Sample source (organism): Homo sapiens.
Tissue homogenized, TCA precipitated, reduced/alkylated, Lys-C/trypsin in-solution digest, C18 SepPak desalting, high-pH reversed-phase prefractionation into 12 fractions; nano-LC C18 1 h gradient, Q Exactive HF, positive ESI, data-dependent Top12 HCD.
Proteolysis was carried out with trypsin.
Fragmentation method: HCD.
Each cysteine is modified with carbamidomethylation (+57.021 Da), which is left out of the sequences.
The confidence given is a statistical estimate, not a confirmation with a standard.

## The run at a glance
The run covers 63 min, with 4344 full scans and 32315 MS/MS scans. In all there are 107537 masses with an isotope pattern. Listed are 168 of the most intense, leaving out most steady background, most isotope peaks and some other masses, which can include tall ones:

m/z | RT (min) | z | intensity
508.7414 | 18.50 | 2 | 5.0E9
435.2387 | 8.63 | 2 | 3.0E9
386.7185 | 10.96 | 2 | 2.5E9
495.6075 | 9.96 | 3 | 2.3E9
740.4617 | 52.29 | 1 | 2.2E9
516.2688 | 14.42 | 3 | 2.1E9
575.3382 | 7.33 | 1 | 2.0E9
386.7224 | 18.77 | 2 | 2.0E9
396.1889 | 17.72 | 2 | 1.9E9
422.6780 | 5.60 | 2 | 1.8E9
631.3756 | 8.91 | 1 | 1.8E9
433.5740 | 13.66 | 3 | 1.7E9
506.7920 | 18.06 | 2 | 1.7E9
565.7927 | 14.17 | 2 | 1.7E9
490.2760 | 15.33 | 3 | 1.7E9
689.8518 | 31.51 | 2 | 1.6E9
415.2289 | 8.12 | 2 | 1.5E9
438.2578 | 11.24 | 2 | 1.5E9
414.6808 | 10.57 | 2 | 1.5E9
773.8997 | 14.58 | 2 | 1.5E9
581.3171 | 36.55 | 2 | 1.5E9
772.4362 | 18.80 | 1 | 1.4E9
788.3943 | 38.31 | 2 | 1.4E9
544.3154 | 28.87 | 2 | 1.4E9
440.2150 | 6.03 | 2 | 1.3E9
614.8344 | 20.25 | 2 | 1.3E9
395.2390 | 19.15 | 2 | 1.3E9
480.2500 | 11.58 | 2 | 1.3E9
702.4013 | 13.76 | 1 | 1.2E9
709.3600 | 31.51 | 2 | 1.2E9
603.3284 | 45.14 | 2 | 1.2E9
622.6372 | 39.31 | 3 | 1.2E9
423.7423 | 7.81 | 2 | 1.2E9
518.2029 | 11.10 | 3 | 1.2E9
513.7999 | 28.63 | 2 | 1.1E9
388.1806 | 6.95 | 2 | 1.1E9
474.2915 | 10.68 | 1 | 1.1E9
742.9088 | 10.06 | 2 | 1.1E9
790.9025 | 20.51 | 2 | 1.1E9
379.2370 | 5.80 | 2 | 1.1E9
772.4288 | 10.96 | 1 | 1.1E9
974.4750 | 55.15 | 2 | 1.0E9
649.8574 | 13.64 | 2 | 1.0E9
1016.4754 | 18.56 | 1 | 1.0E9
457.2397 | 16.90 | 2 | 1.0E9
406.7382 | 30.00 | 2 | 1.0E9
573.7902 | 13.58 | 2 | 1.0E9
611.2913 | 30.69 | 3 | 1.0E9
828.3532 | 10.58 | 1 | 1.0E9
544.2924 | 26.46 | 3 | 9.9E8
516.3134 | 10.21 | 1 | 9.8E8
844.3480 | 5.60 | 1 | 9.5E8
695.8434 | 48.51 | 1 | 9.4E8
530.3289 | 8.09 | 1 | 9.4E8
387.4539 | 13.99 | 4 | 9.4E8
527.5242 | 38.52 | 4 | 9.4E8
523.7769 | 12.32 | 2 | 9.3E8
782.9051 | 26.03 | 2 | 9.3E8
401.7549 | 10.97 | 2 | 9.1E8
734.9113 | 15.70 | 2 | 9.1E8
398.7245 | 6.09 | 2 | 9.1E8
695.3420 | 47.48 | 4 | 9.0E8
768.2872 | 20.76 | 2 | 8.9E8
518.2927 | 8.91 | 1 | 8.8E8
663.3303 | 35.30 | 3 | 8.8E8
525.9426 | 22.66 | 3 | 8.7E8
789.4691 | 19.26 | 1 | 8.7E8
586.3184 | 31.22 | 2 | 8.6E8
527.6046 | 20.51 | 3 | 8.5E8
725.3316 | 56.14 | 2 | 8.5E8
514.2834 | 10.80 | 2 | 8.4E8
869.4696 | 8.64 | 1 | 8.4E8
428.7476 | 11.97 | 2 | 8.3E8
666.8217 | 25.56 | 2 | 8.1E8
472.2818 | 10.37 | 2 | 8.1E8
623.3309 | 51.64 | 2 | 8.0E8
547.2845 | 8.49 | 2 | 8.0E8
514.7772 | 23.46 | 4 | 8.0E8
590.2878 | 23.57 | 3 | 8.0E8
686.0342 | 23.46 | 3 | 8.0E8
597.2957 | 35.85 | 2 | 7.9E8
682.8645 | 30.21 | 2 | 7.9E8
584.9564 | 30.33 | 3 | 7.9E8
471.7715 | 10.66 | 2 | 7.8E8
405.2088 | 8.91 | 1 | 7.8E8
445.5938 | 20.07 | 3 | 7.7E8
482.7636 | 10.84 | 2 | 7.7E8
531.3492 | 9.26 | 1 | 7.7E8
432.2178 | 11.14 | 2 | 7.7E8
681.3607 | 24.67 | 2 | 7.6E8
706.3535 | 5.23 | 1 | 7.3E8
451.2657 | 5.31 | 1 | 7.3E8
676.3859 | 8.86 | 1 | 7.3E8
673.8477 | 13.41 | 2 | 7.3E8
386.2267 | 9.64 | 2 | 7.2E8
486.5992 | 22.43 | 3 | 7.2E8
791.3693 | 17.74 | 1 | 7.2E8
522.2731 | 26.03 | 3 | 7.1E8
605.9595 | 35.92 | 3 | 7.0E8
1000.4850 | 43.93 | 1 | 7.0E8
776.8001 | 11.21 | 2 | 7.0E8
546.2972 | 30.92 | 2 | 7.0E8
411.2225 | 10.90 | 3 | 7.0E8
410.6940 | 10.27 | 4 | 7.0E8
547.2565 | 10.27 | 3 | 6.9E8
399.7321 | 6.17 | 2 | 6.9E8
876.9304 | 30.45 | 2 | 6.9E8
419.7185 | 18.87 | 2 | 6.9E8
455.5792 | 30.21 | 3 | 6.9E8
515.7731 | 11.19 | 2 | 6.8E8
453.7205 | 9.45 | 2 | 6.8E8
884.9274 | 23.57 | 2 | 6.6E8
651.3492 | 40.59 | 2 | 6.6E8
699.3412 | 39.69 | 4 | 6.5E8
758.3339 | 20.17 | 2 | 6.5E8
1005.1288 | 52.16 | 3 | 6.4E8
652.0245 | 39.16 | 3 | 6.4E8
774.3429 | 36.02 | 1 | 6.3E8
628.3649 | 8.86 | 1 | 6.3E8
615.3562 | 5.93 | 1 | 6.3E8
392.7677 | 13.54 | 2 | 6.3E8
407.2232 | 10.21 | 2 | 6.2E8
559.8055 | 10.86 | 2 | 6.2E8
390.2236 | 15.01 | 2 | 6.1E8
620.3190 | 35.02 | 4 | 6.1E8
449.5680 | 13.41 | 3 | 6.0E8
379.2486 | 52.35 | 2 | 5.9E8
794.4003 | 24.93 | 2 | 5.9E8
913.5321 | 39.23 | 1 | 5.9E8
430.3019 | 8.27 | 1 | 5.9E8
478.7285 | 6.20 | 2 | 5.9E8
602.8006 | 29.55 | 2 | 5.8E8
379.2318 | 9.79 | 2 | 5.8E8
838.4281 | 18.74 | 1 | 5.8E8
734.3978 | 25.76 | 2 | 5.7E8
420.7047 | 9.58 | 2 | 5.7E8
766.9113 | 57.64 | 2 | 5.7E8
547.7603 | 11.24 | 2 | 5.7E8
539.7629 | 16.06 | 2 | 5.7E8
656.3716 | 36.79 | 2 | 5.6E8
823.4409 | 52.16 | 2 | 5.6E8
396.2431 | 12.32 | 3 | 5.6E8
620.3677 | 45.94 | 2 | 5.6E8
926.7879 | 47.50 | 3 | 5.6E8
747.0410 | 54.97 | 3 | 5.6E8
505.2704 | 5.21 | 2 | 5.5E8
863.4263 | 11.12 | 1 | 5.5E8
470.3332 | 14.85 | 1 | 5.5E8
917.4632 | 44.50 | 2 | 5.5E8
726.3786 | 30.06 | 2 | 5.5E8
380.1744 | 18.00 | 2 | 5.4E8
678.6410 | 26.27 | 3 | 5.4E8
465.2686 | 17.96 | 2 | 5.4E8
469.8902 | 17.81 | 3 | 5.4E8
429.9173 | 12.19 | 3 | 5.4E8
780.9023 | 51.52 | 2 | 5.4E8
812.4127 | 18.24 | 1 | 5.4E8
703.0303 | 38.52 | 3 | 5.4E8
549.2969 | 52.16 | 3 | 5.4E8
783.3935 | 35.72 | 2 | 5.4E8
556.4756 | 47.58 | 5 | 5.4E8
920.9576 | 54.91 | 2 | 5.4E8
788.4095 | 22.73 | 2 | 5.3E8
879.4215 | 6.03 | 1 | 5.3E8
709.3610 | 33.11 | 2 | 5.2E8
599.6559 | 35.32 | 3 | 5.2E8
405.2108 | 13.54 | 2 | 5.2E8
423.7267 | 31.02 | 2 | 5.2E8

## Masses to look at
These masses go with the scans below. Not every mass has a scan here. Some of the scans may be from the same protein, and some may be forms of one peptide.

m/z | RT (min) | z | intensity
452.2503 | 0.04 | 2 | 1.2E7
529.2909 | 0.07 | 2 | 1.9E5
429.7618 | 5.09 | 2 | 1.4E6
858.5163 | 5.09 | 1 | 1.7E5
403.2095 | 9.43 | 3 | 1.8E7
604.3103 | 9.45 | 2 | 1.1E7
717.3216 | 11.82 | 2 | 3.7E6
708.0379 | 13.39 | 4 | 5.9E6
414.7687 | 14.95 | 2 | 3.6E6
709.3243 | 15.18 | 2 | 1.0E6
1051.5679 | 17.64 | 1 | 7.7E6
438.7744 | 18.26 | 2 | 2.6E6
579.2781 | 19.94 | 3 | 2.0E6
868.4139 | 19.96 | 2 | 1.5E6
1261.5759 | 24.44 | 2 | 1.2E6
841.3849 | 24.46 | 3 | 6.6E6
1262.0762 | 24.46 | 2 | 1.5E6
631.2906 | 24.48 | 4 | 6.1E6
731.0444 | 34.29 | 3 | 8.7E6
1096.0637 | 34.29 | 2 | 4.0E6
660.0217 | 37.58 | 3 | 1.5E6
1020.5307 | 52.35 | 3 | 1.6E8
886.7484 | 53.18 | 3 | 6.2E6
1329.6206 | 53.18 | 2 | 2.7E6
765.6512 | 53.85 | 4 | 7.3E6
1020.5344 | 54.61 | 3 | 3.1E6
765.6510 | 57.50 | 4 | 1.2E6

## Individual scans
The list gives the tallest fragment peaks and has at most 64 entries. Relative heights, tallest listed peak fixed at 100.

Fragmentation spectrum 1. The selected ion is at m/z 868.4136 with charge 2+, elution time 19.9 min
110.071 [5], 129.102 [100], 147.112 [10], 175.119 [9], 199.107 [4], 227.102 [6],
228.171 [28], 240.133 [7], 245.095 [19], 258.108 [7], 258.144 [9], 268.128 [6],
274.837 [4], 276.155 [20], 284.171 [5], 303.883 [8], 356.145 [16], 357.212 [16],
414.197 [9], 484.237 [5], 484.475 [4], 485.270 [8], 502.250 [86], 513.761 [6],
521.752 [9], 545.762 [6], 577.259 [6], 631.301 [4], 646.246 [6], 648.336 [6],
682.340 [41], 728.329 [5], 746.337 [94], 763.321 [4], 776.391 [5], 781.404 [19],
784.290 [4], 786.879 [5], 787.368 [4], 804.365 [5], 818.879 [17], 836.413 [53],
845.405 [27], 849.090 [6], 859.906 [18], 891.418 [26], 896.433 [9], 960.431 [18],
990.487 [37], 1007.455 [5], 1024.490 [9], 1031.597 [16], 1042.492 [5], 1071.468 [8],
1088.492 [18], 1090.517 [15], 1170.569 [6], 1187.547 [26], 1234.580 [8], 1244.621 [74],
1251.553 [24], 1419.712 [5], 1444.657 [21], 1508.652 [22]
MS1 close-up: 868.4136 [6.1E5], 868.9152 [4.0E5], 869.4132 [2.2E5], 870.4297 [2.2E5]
Best candidate: VKEQYQDVPM[Oxidation]PEEK, very strong, 99%
From: Plakophilin-2 (PKP2, Q99959)
Fragment annotation:
y1-H2O: 129.102
y1: 147.112
internal PE-CO: 199.107
internal PE: 227.102
b2: 228.171
internal PM[Oxidation]: 245.095
internal EQ: 258.108
y2-H2O: 258.144
y2: 276.155
internal PEE: 356.145
b3: 357.212
y7-H2O^2: 414.197
y4-H2O: 484.237
b4: 485.270
y4: 502.250
b5-NH3: 631.301
b5: 648.336
y6-CH4SO: 682.340
y6-H2O: 728.329
y6: 746.337
b6: 776.391
y7-CH4SO: 781.404
y13-CH4SO^2: 786.879
y13^2: 818.879
precursor-CH4SO^2: 836.413
y7: 845.405
precursor-NH3^2: 859.906
b7: 891.418
y8-CH4SO: 896.433
y8: 960.431
b8: 990.487
y9-CH4SO: 1024.490
y9-NH3: 1071.468
y9: 1088.492
b10-CH4SO: 1170.569
y10-CH4SO: 1187.547
b10: 1234.580
y10: 1251.553
y12-CH4SO: 1444.657
y12: 1508.652

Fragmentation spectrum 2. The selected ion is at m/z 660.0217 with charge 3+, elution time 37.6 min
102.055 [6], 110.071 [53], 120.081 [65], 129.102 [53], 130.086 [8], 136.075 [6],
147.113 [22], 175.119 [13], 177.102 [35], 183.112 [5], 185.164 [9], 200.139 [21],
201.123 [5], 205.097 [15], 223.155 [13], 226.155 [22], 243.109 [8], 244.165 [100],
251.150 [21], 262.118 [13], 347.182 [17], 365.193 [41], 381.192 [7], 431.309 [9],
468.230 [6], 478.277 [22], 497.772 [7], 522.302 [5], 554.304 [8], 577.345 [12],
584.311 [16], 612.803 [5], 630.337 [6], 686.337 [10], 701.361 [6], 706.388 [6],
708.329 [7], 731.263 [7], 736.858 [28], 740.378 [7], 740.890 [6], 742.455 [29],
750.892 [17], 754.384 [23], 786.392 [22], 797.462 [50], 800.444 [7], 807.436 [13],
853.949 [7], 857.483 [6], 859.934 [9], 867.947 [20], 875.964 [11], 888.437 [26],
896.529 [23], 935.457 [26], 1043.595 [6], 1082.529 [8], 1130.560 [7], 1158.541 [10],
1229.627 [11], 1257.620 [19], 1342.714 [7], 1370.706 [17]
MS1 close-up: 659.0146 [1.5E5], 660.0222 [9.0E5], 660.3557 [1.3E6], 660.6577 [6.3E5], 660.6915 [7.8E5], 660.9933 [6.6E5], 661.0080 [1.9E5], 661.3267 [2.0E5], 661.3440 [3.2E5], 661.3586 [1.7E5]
Best candidate: NLHLVENDFVGGRSPVPK, very strong, 99%
From: Plakophilin-2 (PKP2, Q99959)
Fragment annotation:
imm E: 102.055
imm H: 110.071
imm F: 120.081
y1-H2O: 129.102
y1-NH3: 130.086
y1: 147.113
a2: 200.139
internal LH-CO: 223.155
y2-H2O: 226.155
y2: 244.165
internal LH: 251.150
b3-H2O: 347.182
b3: 365.193
b8^2: 468.230
b4: 478.277
y10^2: 522.302
b5: 577.345
y16^3: 584.311
y13^2: 701.361
b6: 706.388
y14^2: 750.892
y8: 797.462
y15^2: 807.436
b16^2: 867.947
y16^2: 875.964
y9: 896.529
b8: 935.457
y10: 1043.595
b9: 1082.529

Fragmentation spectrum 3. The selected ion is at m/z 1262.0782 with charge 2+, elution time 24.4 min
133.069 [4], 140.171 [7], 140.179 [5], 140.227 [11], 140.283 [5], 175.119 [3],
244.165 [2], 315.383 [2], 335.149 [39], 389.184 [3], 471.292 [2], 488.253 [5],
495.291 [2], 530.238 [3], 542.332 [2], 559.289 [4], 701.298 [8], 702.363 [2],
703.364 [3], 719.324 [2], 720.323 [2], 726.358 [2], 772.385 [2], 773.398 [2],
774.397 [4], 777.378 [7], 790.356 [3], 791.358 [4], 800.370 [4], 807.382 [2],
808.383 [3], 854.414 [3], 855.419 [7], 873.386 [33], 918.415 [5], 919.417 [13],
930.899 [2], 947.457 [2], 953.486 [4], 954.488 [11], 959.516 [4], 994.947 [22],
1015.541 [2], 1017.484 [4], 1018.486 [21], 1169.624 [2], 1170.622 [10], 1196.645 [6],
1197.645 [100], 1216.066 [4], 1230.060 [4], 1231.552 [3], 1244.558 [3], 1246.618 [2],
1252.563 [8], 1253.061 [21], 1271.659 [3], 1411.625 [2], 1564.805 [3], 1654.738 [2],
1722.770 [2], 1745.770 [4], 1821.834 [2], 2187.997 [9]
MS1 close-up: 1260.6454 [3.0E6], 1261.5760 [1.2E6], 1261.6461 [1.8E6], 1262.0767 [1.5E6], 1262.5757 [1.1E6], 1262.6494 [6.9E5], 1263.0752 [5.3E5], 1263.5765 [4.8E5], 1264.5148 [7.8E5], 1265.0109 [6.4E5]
Best candidate: YLAADKDGNVTCEREVPGPDCR at M+1, strong, 90%
From: Fascin (FSCN1, Q16658)
Fragment annotation:
y1: 175.119
y2: 335.149
y6: 701.298
b13^2: 719.324
b7: 777.378
y7: 800.370
y15^2: 873.386
y16^2: 930.899
y17^2: 994.947
precursor-H2O^2: 1252.563
precursor-NH3^2: 1253.061
b15: 1722.770
y15: 1745.770
b16: 1821.834
b20: 2187.997

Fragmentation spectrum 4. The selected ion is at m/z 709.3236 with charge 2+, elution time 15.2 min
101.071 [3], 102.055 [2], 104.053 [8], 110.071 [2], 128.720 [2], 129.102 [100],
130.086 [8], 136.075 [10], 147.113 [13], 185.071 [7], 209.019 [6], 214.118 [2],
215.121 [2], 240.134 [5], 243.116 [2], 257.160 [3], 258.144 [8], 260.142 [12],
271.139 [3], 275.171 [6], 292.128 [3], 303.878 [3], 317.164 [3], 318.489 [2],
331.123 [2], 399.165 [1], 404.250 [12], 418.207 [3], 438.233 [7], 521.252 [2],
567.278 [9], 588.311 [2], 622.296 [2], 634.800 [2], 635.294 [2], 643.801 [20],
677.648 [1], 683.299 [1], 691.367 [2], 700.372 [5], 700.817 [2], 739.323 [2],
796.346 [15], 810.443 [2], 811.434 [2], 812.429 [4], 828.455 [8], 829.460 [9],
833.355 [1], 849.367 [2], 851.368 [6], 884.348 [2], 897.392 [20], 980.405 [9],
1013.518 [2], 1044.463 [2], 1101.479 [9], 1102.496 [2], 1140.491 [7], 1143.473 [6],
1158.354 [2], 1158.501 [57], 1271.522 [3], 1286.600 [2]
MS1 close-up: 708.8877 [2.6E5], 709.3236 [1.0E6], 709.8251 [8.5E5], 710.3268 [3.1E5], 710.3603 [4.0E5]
Best candidate: MKGGFTGGDEYQK, very strong, 99%
From: Indolethylamine N-methyltransferase (INMT, O95050)
Fragment annotation:
imm Q: 101.071
imm E: 102.055
imm M: 104.053
y1-H2O: 129.102
y1-NH3: 130.086
imm Y: 136.075
y1: 147.113
b2-NH3: 243.116
y2-H2O: 257.160
y2-NH3: 258.144
b2: 260.142
y2: 275.171
internal YQ: 292.128
b3: 317.164
internal TGGD: 331.123
y3: 438.233
b5: 521.252
y4: 567.278
b6: 622.296
y12-H2O^2: 634.800
y12-NH3^2: 635.294
y12^2: 643.801
precursor-NH3^2: 700.817
y6: 739.323
y7: 796.346
b9-H2O: 833.355
b9: 851.368
y8: 897.392
b10: 980.405
y9: 1044.463
y10: 1101.479
y11-H2O: 1140.491
b11: 1143.473
y11: 1158.501
b12: 1271.522
y12: 1286.600

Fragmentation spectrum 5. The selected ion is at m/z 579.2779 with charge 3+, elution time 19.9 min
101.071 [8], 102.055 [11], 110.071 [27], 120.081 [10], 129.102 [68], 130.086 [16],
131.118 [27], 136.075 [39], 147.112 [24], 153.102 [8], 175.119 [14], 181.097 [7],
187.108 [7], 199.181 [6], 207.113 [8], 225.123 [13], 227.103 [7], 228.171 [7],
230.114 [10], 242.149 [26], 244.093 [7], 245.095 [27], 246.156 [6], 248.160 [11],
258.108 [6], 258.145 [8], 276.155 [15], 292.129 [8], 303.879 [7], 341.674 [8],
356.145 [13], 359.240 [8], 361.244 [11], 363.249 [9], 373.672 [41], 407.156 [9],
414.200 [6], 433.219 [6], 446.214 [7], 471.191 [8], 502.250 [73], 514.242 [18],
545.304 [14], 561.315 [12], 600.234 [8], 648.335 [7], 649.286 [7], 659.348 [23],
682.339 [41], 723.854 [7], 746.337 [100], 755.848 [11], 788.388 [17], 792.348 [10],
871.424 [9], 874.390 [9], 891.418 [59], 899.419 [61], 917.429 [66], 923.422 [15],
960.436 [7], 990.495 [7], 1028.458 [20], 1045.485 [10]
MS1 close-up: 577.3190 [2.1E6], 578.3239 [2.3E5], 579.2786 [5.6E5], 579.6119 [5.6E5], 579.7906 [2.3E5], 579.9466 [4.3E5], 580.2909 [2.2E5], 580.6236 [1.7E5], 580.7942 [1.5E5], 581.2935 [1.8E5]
The same neutral mass as scan 1, in a different charge state and at about the same time. Recurring here: that scan's b5, b7, b8, y1, y2, y4, y6 and y8.
Best candidate: VKEQYQDVPM[Oxidation]PEEK, very strong, 99%
From: Plakophilin-2 (PKP2, Q99959)
Fragment annotation:
imm Q: 101.071
imm E: 102.055
y1-H2O: 129.102
y1-NH3: 130.086
imm Y: 136.075
y1: 147.112
b2: 228.171
y2-H2O: 258.145
y2: 276.155
y6-CH4SO^2: 341.674
internal PEE: 356.145
y6^2: 373.672
internal YQD: 407.156
y7-H2O^2: 414.200
b7^2: 446.214
internal PM[Oxidation]PE: 471.191
y4: 502.250
internal PM[Oxidation]PEE: 600.234
b5: 648.335
y5: 649.286
y6-CH4SO: 682.339
y6: 746.337
b7-NH3: 874.390
b7: 891.418
y8: 960.436
b8: 990.495

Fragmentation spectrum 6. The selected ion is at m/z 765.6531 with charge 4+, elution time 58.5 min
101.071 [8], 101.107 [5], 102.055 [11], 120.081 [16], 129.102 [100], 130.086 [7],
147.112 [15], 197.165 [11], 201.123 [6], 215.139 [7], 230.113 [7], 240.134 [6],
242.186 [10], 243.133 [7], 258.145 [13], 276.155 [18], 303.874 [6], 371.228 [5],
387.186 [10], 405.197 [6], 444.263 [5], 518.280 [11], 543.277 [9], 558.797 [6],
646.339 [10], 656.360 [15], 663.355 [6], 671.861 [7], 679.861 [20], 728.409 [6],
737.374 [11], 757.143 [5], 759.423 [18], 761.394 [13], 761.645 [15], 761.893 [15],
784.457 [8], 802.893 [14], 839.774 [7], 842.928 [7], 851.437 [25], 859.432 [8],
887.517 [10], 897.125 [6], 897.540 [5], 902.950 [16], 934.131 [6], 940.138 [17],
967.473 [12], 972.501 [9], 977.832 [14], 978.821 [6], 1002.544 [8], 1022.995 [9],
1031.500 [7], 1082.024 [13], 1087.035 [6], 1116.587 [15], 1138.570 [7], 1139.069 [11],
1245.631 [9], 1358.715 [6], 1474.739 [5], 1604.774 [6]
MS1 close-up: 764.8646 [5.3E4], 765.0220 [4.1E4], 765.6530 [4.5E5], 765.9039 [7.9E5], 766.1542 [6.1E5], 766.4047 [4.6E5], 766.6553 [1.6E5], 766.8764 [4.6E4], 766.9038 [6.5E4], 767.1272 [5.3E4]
Best candidate: VVGW[Dioxidation]RSGVEKDLDEVLQTHSVFVNVSK, very weak, 35%; alternatively none of these, moderate, 65%
From: Ribosome maturation protein SBDS (SBDS, Q9Y3A5), if the peptide is right
Fragment annotation:
imm Q: 101.071
imm K: 101.107
imm E: 102.055
imm F: 120.081
y1-H2O: 129.102
y1-NH3: 130.086
y1: 147.112
b12^2: 679.861
b13^2: 737.374
precursor-NH3^4: 761.394
precursor-NH3^4 isotope: 761.645
precursor-NH3^4 2nd isotope: 761.893
b15^2: 851.437
b11: 1245.631
b12: 1358.715

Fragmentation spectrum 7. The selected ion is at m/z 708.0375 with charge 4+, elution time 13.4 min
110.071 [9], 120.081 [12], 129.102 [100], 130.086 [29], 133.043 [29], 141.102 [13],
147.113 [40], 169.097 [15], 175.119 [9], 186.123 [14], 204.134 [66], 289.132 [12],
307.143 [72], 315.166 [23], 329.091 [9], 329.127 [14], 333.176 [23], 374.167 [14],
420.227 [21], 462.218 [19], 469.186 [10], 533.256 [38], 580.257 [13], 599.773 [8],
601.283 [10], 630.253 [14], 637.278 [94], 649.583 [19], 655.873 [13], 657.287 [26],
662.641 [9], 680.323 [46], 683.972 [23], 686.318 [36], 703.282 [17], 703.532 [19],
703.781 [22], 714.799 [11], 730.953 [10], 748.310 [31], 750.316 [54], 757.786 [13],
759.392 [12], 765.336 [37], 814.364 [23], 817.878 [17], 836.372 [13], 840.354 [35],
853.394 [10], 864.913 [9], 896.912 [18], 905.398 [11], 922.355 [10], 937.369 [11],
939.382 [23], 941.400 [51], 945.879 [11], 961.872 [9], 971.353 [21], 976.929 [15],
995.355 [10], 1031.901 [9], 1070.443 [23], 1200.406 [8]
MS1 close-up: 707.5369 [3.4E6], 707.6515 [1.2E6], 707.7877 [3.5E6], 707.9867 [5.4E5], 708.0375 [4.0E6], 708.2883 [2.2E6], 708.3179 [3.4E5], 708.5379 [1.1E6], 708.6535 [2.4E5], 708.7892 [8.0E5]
Best candidate: unidentified

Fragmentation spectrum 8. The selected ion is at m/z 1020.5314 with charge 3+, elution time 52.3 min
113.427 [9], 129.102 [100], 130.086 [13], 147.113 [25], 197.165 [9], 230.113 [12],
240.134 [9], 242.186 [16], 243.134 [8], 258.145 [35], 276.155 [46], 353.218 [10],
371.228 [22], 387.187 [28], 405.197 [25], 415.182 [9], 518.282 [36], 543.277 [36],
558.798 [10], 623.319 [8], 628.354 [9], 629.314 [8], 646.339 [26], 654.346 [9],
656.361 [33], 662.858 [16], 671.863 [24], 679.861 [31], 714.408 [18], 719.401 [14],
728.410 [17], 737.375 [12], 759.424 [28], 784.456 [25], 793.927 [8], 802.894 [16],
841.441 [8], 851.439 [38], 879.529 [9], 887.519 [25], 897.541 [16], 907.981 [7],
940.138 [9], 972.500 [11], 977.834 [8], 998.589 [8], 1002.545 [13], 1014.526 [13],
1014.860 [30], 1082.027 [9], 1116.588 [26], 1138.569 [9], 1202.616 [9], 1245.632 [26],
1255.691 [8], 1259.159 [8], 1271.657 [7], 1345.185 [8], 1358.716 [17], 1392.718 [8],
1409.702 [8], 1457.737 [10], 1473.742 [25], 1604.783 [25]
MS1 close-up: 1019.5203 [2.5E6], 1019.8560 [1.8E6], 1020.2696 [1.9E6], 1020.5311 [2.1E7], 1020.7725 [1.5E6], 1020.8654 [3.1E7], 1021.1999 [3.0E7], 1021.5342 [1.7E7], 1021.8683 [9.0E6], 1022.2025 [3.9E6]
Best candidate: VVGW[Dioxidation]RSGVEKDLDEVLQTHSVFVNVSK, very weak, 35%; alternatively none of these, moderate, 65%
From: Ribosome maturation protein SBDS (SBDS, Q9Y3A5), if the peptide is right
Fragment annotation:
y1-H2O: 129.102
y1-NH3: 130.086
y1: 147.113
b11^2: 623.319
b12^2: 679.861
b13^2: 737.375
b15^2: 851.439
b16^2: 907.981
precursor-H2O^3: 1014.526
precursor-NH3^3: 1014.860
b11: 1245.632
b12: 1358.716
b13: 1473.742

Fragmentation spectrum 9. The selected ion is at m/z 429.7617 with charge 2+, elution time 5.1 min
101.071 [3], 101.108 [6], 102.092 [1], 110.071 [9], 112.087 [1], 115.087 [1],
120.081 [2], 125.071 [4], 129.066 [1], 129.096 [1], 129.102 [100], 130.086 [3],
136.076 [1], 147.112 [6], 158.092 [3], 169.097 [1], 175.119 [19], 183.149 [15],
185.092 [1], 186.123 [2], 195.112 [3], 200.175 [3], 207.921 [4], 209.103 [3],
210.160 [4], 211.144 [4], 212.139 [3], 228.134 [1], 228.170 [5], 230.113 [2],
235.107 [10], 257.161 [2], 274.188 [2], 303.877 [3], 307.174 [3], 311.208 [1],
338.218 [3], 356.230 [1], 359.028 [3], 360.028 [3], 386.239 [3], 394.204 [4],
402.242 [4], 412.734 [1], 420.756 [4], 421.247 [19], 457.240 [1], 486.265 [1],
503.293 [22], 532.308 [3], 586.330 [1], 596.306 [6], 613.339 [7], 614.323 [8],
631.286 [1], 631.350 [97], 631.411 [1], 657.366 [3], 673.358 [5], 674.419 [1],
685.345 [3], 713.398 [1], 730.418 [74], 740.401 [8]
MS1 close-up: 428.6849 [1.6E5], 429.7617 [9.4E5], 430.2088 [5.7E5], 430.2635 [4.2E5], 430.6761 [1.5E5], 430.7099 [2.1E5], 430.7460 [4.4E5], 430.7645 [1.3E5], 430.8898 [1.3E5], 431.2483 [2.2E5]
Best candidate: KVQTQVR, very strong, 99%
From: Islet cell autoantigen 1 (ICA1, Q05084)
Fragment annotation:
imm Q: 101.071
a1: 101.108
imm R-NH3: 112.087
y1-NH3: 158.092
y1: 175.119
a2: 200.175
b2-H2O: 210.160
b2-NH3: 211.144
internal VQ: 228.134
b2: 228.170
internal QT: 230.113
y2-NH3: 257.161
y2: 274.188
y5-H2O^2: 307.174
b3-H2O: 338.218
b3: 356.230
y3: 402.242
precursor-H2O^2: 420.756
precursor-NH3^2: 421.247
internal VQTQ: 457.240
y4-NH3: 486.265
y4: 503.293
y5-H2O: 613.339
y5-NH3: 614.323
y5: 631.350
y6-NH3: 713.398
y6: 730.418

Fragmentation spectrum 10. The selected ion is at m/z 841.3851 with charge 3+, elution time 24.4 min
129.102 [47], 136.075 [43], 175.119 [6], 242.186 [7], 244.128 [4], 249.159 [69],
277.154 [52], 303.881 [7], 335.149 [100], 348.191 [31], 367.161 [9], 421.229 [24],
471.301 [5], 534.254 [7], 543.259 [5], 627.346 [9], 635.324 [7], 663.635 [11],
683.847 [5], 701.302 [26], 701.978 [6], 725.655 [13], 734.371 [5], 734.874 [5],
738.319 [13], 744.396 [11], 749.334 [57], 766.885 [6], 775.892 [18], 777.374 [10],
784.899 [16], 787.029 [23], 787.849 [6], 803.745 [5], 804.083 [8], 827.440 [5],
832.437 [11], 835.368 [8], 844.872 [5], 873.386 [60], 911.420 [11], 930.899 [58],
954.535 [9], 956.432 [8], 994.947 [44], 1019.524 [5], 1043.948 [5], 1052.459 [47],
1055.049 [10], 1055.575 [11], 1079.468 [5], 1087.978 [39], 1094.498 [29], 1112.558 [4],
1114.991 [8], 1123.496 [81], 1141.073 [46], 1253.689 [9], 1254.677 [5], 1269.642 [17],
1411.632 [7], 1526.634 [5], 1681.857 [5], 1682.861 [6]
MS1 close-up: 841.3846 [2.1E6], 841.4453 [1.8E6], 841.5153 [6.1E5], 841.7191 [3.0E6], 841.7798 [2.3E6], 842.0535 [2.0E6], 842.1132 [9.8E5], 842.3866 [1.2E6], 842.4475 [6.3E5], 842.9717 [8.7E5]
Best candidate: YLAADKDGNVTCEREVPGPDCR, very strong, 99%
From: Fascin (FSCN1, Q16658)
Fragment annotation:
imm Y: 136.075
y1: 175.119
internal DK: 244.128
a2: 249.159
b2: 277.154
y2: 335.149
b3: 348.191
internal PGPD: 367.161
b5: 534.254
y9^2: 543.259
y6: 701.302
y19^3: 725.655
y12^2: 738.319
y20^3: 749.334
b7: 777.374
y21^3: 787.029
y13^2: 787.849
y14^2: 844.872
y15^2: 873.386
b16^2: 911.420
y16^2: 930.899
y17^2: 994.947
y18-NH3^2: 1043.948
y18^2: 1052.459
y19-NH3^2: 1079.468
y19^2: 1087.978
b20^2: 1094.498
y20-NH3^2: 1114.991
y20^2: 1123.496
Likely co-fragmented peptide: IKGDAVGRVDEEPTTLPSGEAKPR (3+, m/z 841.45): b2 242.186, y4 471.301, y7 744.396, y9 954.535, y10 1055.575, y12 1253.689, b12 1269.642

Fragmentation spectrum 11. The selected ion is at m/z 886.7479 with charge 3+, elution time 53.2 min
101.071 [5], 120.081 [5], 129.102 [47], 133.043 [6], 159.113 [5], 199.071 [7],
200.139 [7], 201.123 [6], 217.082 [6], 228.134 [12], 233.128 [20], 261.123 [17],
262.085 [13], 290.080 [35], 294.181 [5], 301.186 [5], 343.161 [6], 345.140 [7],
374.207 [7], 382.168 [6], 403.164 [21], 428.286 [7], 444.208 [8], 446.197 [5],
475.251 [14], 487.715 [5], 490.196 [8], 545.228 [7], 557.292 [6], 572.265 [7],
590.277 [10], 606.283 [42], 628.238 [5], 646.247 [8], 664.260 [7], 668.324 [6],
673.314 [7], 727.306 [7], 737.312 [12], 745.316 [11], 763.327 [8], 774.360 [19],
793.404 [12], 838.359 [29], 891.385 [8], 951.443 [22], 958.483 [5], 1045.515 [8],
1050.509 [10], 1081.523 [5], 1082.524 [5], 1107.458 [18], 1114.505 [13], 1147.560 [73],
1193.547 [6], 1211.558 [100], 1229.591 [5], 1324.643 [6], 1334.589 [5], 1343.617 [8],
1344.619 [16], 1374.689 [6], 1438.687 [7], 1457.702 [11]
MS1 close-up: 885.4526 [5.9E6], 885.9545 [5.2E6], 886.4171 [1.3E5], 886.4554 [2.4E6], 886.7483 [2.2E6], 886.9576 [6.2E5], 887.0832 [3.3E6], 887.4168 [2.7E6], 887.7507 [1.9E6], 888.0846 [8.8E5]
Best candidate: CELSSSVQTDINLPYLTM[Oxidation]DSSGPK, very strong, 99%
From: Stress-70 protein, mitochondrial (HSPA9, P38646)
Fragment annotation:
imm Q: 101.071
y1-H2O: 129.102
a1: 133.043
internal TD-H2O: 199.071
internal VQ-CO: 200.139
internal LS: 201.123
internal TD: 217.082
internal VQ: 228.134
internal PY-CO: 233.128
internal PY: 261.123
a2: 262.085
b2: 290.080
y3: 301.186
internal DIN: 343.161
internal QTD: 345.140
internal LPY: 374.207
b3: 403.164
internal VQTD: 444.208
y5: 475.251
b4: 490.196
y6-H2O: 572.265
y6: 590.277
y11^2: 606.283
b6-H2O: 646.247
b6: 664.260
y7-CH4SO: 673.314
y7: 737.312
b7-H2O: 745.316
b7: 763.327
y8-CH4SO: 774.360
y8: 838.359
b8: 891.385
y9: 951.443
y10-CH4SO: 1050.509
b10: 1107.458
y10: 1114.505
y11-CH4SO: 1147.560
y11-H2O: 1193.547
y11: 1211.558
y12: 1324.643
b12: 1334.589
y13-CH4SO: 1374.689
y13: 1438.687

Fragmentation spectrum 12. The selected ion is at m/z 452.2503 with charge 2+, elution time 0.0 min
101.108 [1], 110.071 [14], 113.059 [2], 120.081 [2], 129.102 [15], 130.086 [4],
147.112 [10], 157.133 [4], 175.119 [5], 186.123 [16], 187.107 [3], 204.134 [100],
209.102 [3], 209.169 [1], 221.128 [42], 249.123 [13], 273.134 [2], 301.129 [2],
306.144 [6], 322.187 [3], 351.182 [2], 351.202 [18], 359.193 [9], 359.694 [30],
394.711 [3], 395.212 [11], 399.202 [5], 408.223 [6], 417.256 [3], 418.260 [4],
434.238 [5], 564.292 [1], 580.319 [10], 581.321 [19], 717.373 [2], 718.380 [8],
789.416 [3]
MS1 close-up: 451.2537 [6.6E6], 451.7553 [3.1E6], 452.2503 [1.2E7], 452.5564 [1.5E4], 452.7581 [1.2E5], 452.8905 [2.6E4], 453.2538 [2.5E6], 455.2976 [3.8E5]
Best candidate: not identified

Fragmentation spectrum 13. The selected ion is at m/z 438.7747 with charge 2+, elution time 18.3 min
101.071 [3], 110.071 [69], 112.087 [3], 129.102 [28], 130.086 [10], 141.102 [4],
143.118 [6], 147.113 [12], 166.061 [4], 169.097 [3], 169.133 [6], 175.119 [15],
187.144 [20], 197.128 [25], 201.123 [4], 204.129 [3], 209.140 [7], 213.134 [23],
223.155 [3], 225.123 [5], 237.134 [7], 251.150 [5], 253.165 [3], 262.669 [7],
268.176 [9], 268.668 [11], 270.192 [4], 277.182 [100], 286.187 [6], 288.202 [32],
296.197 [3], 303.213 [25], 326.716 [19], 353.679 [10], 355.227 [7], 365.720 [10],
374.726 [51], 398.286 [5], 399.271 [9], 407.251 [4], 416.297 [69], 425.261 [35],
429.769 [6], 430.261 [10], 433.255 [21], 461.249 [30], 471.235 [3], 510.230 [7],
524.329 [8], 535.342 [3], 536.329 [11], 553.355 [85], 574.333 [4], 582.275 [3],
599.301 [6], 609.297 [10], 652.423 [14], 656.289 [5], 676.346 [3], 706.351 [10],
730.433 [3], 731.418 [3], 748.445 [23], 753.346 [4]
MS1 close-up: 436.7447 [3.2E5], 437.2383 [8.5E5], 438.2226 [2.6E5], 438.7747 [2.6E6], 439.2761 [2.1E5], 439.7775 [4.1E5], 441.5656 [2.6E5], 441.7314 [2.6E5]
Best candidate: [Gln->pyro-Glu]-QLVHLRK, very strong, 99%
From: Charged multivesicular body protein 2b (CHMP2B, Q9UQN3)
Fragment annotation:
imm Q: 101.071
imm H: 110.071
imm R-NH3: 112.087
y1-H2O: 129.102
y1-NH3: 130.086
y1: 147.113
a2: 197.128
internal VH-CO: 209.140
internal HL-CO: 223.155
b2: 225.123
internal VH: 237.134
internal HL: 251.150
y4-NH3^2: 268.668
internal LR: 270.192
y4^2: 277.182
y2-NH3: 286.187
a3: 296.197
y2: 303.213
y5^2: 326.716
b6^2: 365.720
y3-H2O: 398.286
y3-NH3: 399.271
internal HLR: 407.251
y3: 416.297
precursor-H2O^2: 429.769
precursor-NH3^2: 430.261
a4: 433.255
b4: 461.249
y4-H2O: 535.342
y4-NH3: 536.329
y4: 553.355
b5: 574.333
y5: 652.423
b6: 730.433

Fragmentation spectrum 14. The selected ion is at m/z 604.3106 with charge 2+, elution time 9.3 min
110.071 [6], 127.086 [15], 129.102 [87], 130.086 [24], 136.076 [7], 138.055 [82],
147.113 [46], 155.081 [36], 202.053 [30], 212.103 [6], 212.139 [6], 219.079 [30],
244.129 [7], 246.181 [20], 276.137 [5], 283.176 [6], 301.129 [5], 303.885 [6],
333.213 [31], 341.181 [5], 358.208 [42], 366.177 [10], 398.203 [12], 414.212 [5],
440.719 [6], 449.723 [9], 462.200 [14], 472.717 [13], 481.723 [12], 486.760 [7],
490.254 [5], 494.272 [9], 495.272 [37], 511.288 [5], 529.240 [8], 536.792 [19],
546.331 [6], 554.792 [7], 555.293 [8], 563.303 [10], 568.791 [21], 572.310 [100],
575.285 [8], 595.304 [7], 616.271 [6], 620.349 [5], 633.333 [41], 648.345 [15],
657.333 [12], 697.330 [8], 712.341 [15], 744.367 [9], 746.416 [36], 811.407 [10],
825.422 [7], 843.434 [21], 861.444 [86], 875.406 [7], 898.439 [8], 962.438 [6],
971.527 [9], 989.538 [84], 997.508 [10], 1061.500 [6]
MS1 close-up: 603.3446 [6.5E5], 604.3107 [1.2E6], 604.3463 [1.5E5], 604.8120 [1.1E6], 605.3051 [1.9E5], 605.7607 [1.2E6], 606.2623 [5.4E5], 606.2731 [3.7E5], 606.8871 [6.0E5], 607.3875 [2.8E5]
Best candidate: AM[Oxidation]KDIHYSVK, very strong, 99%
From: Ribosome maturation protein SBDS (SBDS, Q9Y3A5)
Fragment annotation:
imm H: 110.071
y1-H2O: 129.102
y1-NH3: 130.086
imm Y: 136.076
y1: 147.113
b2-CH4SO: 155.081
b2: 219.079
internal KD: 244.129
y2: 246.181
internal M[Oxidation]K: 276.137
b3-CH4SO: 283.176
internal HY: 301.129
y3: 333.213
internal DIH: 366.177
b4-CH4SO: 398.203
internal IHY: 414.212
b4: 462.200
b8-H2O^2: 472.717
b8^2: 481.723
y8-NH3^2: 486.760
internal KDIH: 494.272
y8^2: 495.272
b5-CH4SO: 511.288
internal DIHY: 529.240
y9-CH4SO^2: 536.792
y9^2: 568.791
precursor-CH4SO^2: 572.310
b5: 575.285
precursor-H2O^2: 595.304
y5: 633.333
b6-CH4SO: 648.345
b6: 712.341
y6: 746.416
b7-CH4SO: 811.407
y7-H2O: 843.434
y7: 861.444
b7: 875.406
b8-CH4SO: 898.439
b8: 962.438
y8-H2O: 971.527
y8: 989.538
b9-CH4SO: 997.508
b9: 1061.500

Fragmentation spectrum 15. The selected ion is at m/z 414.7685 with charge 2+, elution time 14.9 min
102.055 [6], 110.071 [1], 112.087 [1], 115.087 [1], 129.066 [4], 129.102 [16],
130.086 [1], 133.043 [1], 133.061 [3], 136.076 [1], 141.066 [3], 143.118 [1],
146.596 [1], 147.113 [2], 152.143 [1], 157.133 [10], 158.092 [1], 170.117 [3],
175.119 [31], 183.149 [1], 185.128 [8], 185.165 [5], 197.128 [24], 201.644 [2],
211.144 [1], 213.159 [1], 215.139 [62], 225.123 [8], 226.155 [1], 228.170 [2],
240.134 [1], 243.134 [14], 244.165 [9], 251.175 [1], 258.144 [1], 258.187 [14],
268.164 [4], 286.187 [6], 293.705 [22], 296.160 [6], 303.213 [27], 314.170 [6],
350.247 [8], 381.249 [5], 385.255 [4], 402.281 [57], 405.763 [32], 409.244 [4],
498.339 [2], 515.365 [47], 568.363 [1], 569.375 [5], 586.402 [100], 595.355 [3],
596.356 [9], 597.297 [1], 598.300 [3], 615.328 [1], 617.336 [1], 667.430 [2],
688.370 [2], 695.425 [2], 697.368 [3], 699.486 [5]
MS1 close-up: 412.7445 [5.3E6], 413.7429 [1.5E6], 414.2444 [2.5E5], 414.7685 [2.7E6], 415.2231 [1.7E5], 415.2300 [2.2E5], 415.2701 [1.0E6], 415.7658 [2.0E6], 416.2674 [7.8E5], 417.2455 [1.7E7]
Best candidate: ELALVKR, very strong, 99%
From: Cation-dependent mannose-6-phosphate receptor (M6PR, P20645)
Fragment annotation:
a1: 102.055
imm R-NH3: 112.087
internal LA-CO: 157.133
y1-NH3: 158.092
y1: 175.119
internal LA: 185.128
internal LV-CO: 185.165
internal LV: 213.159
a2: 215.139
b2-H2O: 225.123
internal VK: 228.170
b2: 243.134
y4^2: 258.187
y2-NH3: 286.187
y5^2: 293.705
b3-H2O: 296.160
y2: 303.213
b3: 314.170
y6^2: 350.247
y3-NH3: 385.255
y3: 402.281
precursor-H2O^2: 405.763
b4-H2O: 409.244
y4-NH3: 498.339
y4: 515.365
y5-NH3: 569.375
y5: 586.402
y6: 699.486

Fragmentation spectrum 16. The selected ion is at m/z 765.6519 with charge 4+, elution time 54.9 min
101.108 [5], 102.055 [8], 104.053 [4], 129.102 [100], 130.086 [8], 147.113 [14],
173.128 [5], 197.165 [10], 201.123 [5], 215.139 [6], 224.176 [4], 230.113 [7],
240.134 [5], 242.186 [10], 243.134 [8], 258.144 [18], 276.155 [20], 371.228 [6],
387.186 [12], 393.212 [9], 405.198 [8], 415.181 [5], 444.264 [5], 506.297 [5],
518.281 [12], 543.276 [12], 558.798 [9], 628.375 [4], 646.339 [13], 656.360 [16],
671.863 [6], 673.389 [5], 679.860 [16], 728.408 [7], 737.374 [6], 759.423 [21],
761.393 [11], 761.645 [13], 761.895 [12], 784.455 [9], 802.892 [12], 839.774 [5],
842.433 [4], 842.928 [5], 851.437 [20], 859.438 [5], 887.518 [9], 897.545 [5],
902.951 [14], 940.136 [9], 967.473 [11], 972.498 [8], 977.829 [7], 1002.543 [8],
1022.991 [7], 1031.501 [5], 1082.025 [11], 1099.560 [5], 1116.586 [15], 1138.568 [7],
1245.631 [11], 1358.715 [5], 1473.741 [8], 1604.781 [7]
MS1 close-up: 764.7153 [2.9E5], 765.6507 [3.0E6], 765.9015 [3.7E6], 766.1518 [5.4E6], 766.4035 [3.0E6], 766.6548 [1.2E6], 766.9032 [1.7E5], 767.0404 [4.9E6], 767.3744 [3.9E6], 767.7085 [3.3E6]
Best candidate: VVGW[Dioxidation]RSGVEKDLDEVLQTHSVFVNVSK, very weak, 35%; alternatively none of these, moderate, 65%
From: Ribosome maturation protein SBDS (SBDS, Q9Y3A5), if the peptide is right
Fragment annotation:
imm K: 101.108
imm E: 102.055
y1-H2O: 129.102
y1-NH3: 130.086
y1: 147.113
b12^2: 679.860
b13^2: 737.374
precursor-NH3^4: 761.393
precursor-NH3^4 isotope: 761.645
precursor-NH3^4 2nd isotope: 761.895
b15-H2O^2: 842.433
b15-H2O^2 isotope: 842.928
b15^2: 851.437
b11: 1245.631
b12: 1358.715
b13: 1473.741

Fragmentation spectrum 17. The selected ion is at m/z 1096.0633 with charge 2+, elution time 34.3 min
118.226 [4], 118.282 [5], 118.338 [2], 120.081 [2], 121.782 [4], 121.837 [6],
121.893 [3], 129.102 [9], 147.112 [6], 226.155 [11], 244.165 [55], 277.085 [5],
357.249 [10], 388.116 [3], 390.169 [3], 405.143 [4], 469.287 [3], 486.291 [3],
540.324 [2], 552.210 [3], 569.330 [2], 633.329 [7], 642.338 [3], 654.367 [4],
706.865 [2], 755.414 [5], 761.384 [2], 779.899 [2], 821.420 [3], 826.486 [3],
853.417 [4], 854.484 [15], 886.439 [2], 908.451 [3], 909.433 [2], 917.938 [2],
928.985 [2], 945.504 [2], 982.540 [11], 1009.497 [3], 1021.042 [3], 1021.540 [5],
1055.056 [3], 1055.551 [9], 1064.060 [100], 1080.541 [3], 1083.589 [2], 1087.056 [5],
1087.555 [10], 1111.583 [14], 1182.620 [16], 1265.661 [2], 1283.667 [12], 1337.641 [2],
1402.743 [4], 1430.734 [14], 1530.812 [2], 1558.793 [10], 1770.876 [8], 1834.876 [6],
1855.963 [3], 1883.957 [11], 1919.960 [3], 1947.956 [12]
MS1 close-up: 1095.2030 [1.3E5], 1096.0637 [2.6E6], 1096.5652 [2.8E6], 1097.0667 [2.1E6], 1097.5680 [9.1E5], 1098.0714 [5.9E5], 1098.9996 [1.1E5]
Best candidate: VVNRANTVQEATFQM[Oxidation]ELPK, very strong, 99%
From: Inter-alpha-trypsin inhibitor heavy chain H4 (ITIH4, Q14624)
Fragment annotation:
imm F: 120.081
y1-H2O: 129.102
y1: 147.112
y2-H2O: 226.155
y2: 244.165
internal M[Oxidation]E: 277.085
y3: 357.249
internal M[Oxidation]EL: 390.169
internal QM[Oxidation]E: 405.143
b4: 469.287
y4: 486.291
b5: 540.324
internal FQM[Oxidation]E: 552.210
y5-CH4SO: 569.330
y5: 633.329
b12^2: 642.338
b6: 654.367
b13-H2O^2: 706.865
b7: 755.414
y6: 761.384
b14^2: 779.899
a8: 826.486
b15^2: 853.417
b8: 854.484
y7: 908.451
b16-NH3^2: 909.433
b16^2: 917.938
y8-CH4SO: 945.504
b9: 982.540
y8: 1009.497
precursor-CH4SO^2: 1064.060
y9: 1080.541
a10: 1083.589
precursor-H2O^2: 1087.056
precursor-NH3^2: 1087.555
b10: 1111.583
b11: 1182.620
b12-H2O: 1265.661
b12: 1283.667
y11: 1337.641
a13: 1402.743
b13: 1430.734
b14: 1558.793
b16-CH4SO: 1770.876
b16: 1834.876
b17-CH4SO: 1883.957
a17: 1919.960
b17: 1947.956

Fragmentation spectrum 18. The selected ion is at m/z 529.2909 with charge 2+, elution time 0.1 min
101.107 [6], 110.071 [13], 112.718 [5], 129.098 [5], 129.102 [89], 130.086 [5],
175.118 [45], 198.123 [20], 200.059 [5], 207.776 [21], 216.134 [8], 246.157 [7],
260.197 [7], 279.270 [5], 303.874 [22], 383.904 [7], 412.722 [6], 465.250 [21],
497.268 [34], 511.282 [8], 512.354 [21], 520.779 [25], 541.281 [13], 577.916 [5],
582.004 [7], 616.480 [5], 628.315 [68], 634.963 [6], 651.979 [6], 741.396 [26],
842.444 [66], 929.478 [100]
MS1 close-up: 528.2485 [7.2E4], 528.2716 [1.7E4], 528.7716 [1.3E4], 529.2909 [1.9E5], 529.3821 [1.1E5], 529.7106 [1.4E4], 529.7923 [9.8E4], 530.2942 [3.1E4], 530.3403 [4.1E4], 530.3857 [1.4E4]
Best candidate: KSTLSTHQR, very strong, 99%
From: Zinc finger protein 875 (ZNF875, P10072)
Fragment annotation:
a1: 101.107
imm H: 110.071
y1: 175.118
b2-H2O: 198.123
b2: 216.134
y7-H2O^2: 412.722
precursor-NH3^2: 520.779
y4: 541.281
y5: 628.315
y6: 741.396
y7: 842.444
y8: 929.478

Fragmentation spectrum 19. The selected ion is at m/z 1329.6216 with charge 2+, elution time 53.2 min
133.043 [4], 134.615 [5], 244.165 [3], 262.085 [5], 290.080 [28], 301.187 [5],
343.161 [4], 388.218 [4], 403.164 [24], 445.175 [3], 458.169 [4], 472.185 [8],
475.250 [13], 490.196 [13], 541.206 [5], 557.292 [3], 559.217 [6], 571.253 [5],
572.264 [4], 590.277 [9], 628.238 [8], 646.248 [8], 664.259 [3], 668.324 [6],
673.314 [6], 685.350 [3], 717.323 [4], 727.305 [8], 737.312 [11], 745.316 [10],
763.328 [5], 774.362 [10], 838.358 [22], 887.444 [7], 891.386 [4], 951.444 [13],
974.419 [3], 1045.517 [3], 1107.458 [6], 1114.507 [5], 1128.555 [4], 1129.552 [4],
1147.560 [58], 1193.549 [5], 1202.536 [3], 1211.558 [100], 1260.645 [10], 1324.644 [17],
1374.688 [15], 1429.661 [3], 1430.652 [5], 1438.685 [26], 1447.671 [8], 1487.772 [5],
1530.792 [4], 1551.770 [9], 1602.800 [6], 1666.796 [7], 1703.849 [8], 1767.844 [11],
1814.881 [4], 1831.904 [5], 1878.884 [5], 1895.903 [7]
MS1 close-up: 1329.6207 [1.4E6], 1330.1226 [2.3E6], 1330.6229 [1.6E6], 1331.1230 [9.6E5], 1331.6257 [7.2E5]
Same neutral mass as scan 11, in a different charge state and at about the same time. Shared peaks include scan 11's y6, y7, y8, y9, y10, y11, y12 and y13.
Best candidate: CELSSSVQTDINLPYLTM[Oxidation]DSSGPK, very strong, 99%
From: Stress-70 protein, mitochondrial (HSPA9, P38646)
Fragment annotation:
a1: 133.043
y2: 244.165
a2: 262.085
b2: 290.080
y3: 301.187
internal DIN: 343.161
y4: 388.218
b3: 403.164
b4-H2O: 472.185
y5: 475.250
b4: 490.196
b5-H2O: 559.217
y6-H2O: 572.264
y6: 590.277
b6-H2O: 646.248
b6: 664.259
y7-CH4SO: 673.314
y7: 737.312
b7-H2O: 745.316
b7: 763.328
y8-CH4SO: 774.362
y8: 838.358
y9-CH4SO: 887.444
b8: 891.386
y9: 951.444
b9-H2O: 974.419
b10: 1107.458
y10: 1114.507
y11-CH4SO: 1147.560
y11-H2O: 1193.549
b11-H2O: 1202.536
y11: 1211.558
y12-CH4SO: 1260.645
y12: 1324.644
y13-CH4SO: 1374.688
b13-H2O: 1429.661
b13-NH3: 1430.652
y13: 1438.685
b13: 1447.671
y14-CH4SO: 1487.772
y14: 1551.770
y15-CH4SO: 1602.800
y15: 1666.796
y16-CH4SO: 1703.849
y16: 1767.844
y17-CH4SO: 1831.904
y17-NH3: 1878.884
y17: 1895.903

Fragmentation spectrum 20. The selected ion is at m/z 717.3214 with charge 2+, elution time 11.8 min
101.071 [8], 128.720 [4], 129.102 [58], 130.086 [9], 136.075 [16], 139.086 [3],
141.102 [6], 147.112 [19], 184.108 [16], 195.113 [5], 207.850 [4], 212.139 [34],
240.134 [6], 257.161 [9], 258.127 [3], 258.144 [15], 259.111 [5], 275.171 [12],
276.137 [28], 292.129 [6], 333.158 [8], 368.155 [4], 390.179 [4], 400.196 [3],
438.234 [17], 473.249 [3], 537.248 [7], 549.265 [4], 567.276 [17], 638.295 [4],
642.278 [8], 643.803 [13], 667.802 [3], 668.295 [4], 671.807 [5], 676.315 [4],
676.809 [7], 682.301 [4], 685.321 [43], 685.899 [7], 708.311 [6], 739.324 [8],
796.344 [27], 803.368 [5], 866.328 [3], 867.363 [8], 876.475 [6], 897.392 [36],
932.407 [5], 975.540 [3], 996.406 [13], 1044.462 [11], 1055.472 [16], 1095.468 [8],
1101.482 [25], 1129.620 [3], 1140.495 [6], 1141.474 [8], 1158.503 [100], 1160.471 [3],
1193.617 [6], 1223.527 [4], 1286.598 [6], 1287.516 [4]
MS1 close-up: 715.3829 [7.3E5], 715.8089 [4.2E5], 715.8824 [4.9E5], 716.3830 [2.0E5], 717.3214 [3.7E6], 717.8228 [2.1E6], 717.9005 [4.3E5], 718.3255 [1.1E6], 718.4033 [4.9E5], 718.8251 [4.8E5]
Relative to scan 4, this peptide measures about 16.00 Da heavier. The peaks in common include that scan's y6, y7, y8, y9, y10, y11, y12 and y12^2. Moved by the same mass: scan 4's b2 to 276.137, b3 to 333.158, b5 to 537.248, b6 to 638.295, b9 to 867.363.
Best candidate: M[Oxidation]KGGFTGGDEYQK, very strong, 99%
From: Indolethylamine N-methyltransferase (INMT, O95050)
Fragment annotation:
imm Q: 101.071
y1-H2O: 129.102
y1-NH3: 130.086
imm Y: 136.075
y1: 147.112
b2-CH4SO: 212.139
y2-H2O: 257.161
b2-H2O: 258.127
y2-NH3: 258.144
b2-NH3: 259.111
y2: 275.171
b2: 276.137
internal YQ: 292.129
b3: 333.158
b8-NH3^2: 368.155
b4: 390.179
y3: 438.234
b5-CH4SO: 473.249
b5: 537.248
y4-H2O: 549.265
y4: 567.276
b6: 638.295
y12^2: 643.803
y5: 682.301
precursor-CH4SO^2: 685.321
precursor-H2O^2: 708.311
y6: 739.324
y7: 796.344
b9-CH4SO: 803.368
b9: 867.363
y8: 897.392
b10-CH4SO: 932.407
b10: 996.406
y9: 1044.462
b11-CH4SO: 1095.468
y10: 1101.482
y11-H2O: 1140.495
y11: 1158.503
b12-CH4SO: 1223.527
y12: 1286.598
b12: 1287.516

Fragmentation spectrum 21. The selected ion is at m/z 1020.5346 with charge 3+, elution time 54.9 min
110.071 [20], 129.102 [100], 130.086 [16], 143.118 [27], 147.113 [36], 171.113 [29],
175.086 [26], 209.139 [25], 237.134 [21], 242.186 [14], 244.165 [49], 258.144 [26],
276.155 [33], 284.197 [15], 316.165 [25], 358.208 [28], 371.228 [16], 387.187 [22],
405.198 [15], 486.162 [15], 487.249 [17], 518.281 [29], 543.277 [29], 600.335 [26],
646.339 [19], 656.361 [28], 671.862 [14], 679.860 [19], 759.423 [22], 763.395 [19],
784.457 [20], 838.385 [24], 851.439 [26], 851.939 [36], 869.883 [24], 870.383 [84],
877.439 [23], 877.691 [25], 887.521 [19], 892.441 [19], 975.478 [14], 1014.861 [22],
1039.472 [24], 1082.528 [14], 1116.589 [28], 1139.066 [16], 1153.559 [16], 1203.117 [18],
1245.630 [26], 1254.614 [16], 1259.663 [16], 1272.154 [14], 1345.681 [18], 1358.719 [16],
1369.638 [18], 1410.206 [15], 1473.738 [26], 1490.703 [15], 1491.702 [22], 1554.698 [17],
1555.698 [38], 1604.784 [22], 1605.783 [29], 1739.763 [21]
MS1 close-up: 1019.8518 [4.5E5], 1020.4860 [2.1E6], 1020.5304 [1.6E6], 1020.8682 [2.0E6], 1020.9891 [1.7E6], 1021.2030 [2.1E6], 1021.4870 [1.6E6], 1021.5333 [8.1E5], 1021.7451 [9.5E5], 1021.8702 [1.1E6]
Best candidate: no confident match

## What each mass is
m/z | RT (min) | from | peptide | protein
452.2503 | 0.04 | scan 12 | unlabelled | -
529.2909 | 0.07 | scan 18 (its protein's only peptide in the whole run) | KSTLSTHQR | ZNF875 (rests on one peptide)
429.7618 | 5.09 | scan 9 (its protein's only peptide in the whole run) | KVQTQVR | ICA1 (rests on one peptide)
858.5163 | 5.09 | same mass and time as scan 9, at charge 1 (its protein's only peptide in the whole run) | KVQTQVR | ICA1 (rests on one peptide)
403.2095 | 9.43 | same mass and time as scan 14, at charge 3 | AM[Oxidation]KDIHYSVK | SBDS
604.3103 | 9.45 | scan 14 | AM[Oxidation]KDIHYSVK | SBDS
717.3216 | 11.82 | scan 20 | M[Oxidation]KGGFTGGDEYQK | INMT
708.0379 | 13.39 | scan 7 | unlabelled | -
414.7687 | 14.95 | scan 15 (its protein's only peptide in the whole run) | ELALVKR | M6PR (rests on one peptide)
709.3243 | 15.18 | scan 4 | MKGGFTGGDEYQK | INMT
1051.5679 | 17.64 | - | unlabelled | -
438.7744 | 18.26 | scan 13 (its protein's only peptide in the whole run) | [Gln->pyro-Glu]-QLVHLRK | CHMP2B (rests on one peptide)
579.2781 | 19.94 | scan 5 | VKEQYQDVPM[Oxidation]PEEK | PKP2
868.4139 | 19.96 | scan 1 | VKEQYQDVPM[Oxidation]PEEK | PKP2
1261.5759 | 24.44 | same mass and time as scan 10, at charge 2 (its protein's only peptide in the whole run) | YLAADKDGNVTCEREVPGPDCR | FSCN1 (rests on one peptide)
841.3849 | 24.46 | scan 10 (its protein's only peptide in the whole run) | YLAADKDGNVTCEREVPGPDCR | FSCN1 (rests on one peptide)
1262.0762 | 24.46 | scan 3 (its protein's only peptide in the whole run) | YLAADKDGNVTCEREVPGPDCR at M+1 | FSCN1 (rests on one peptide)
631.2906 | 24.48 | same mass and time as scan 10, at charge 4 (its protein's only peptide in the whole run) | YLAADKDGNVTCEREVPGPDCR | FSCN1 (rests on one peptide)
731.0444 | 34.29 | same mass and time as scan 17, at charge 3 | VVNRANTVQEATFQM[Oxidation]ELPK | ITIH4
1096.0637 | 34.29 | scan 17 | VVNRANTVQEATFQM[Oxidation]ELPK | ITIH4
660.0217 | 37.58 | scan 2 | NLHLVENDFVGGRSPVPK | PKP2
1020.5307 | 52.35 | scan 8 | VVGW[Dioxidation]RSGVEKDLDEVLQTHSVFVNVSK (only a guess) | SBDS, if the peptide is right
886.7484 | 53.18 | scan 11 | CELSSSVQTDINLPYLTM[Oxidation]DSSGPK | HSPA9
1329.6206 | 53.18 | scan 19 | CELSSSVQTDINLPYLTM[Oxidation]DSSGPK | HSPA9
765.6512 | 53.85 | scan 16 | VVGW[Dioxidation]RSGVEKDLDEVLQTHSVFVNVSK (only a guess) | SBDS, if the peptide is right
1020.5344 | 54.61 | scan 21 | unlabelled | -
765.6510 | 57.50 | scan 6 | VVGW[Dioxidation]RSGVEKDLDEVLQTHSVFVNVSK (only a guess) | SBDS, if the peptide is right

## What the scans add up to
- Scans 1, 2 and 5: 2 peptides of Plakophilin-2 (PKP2, Q99959). These scans cover residues 89-106 and 655-668 of its 881 residues.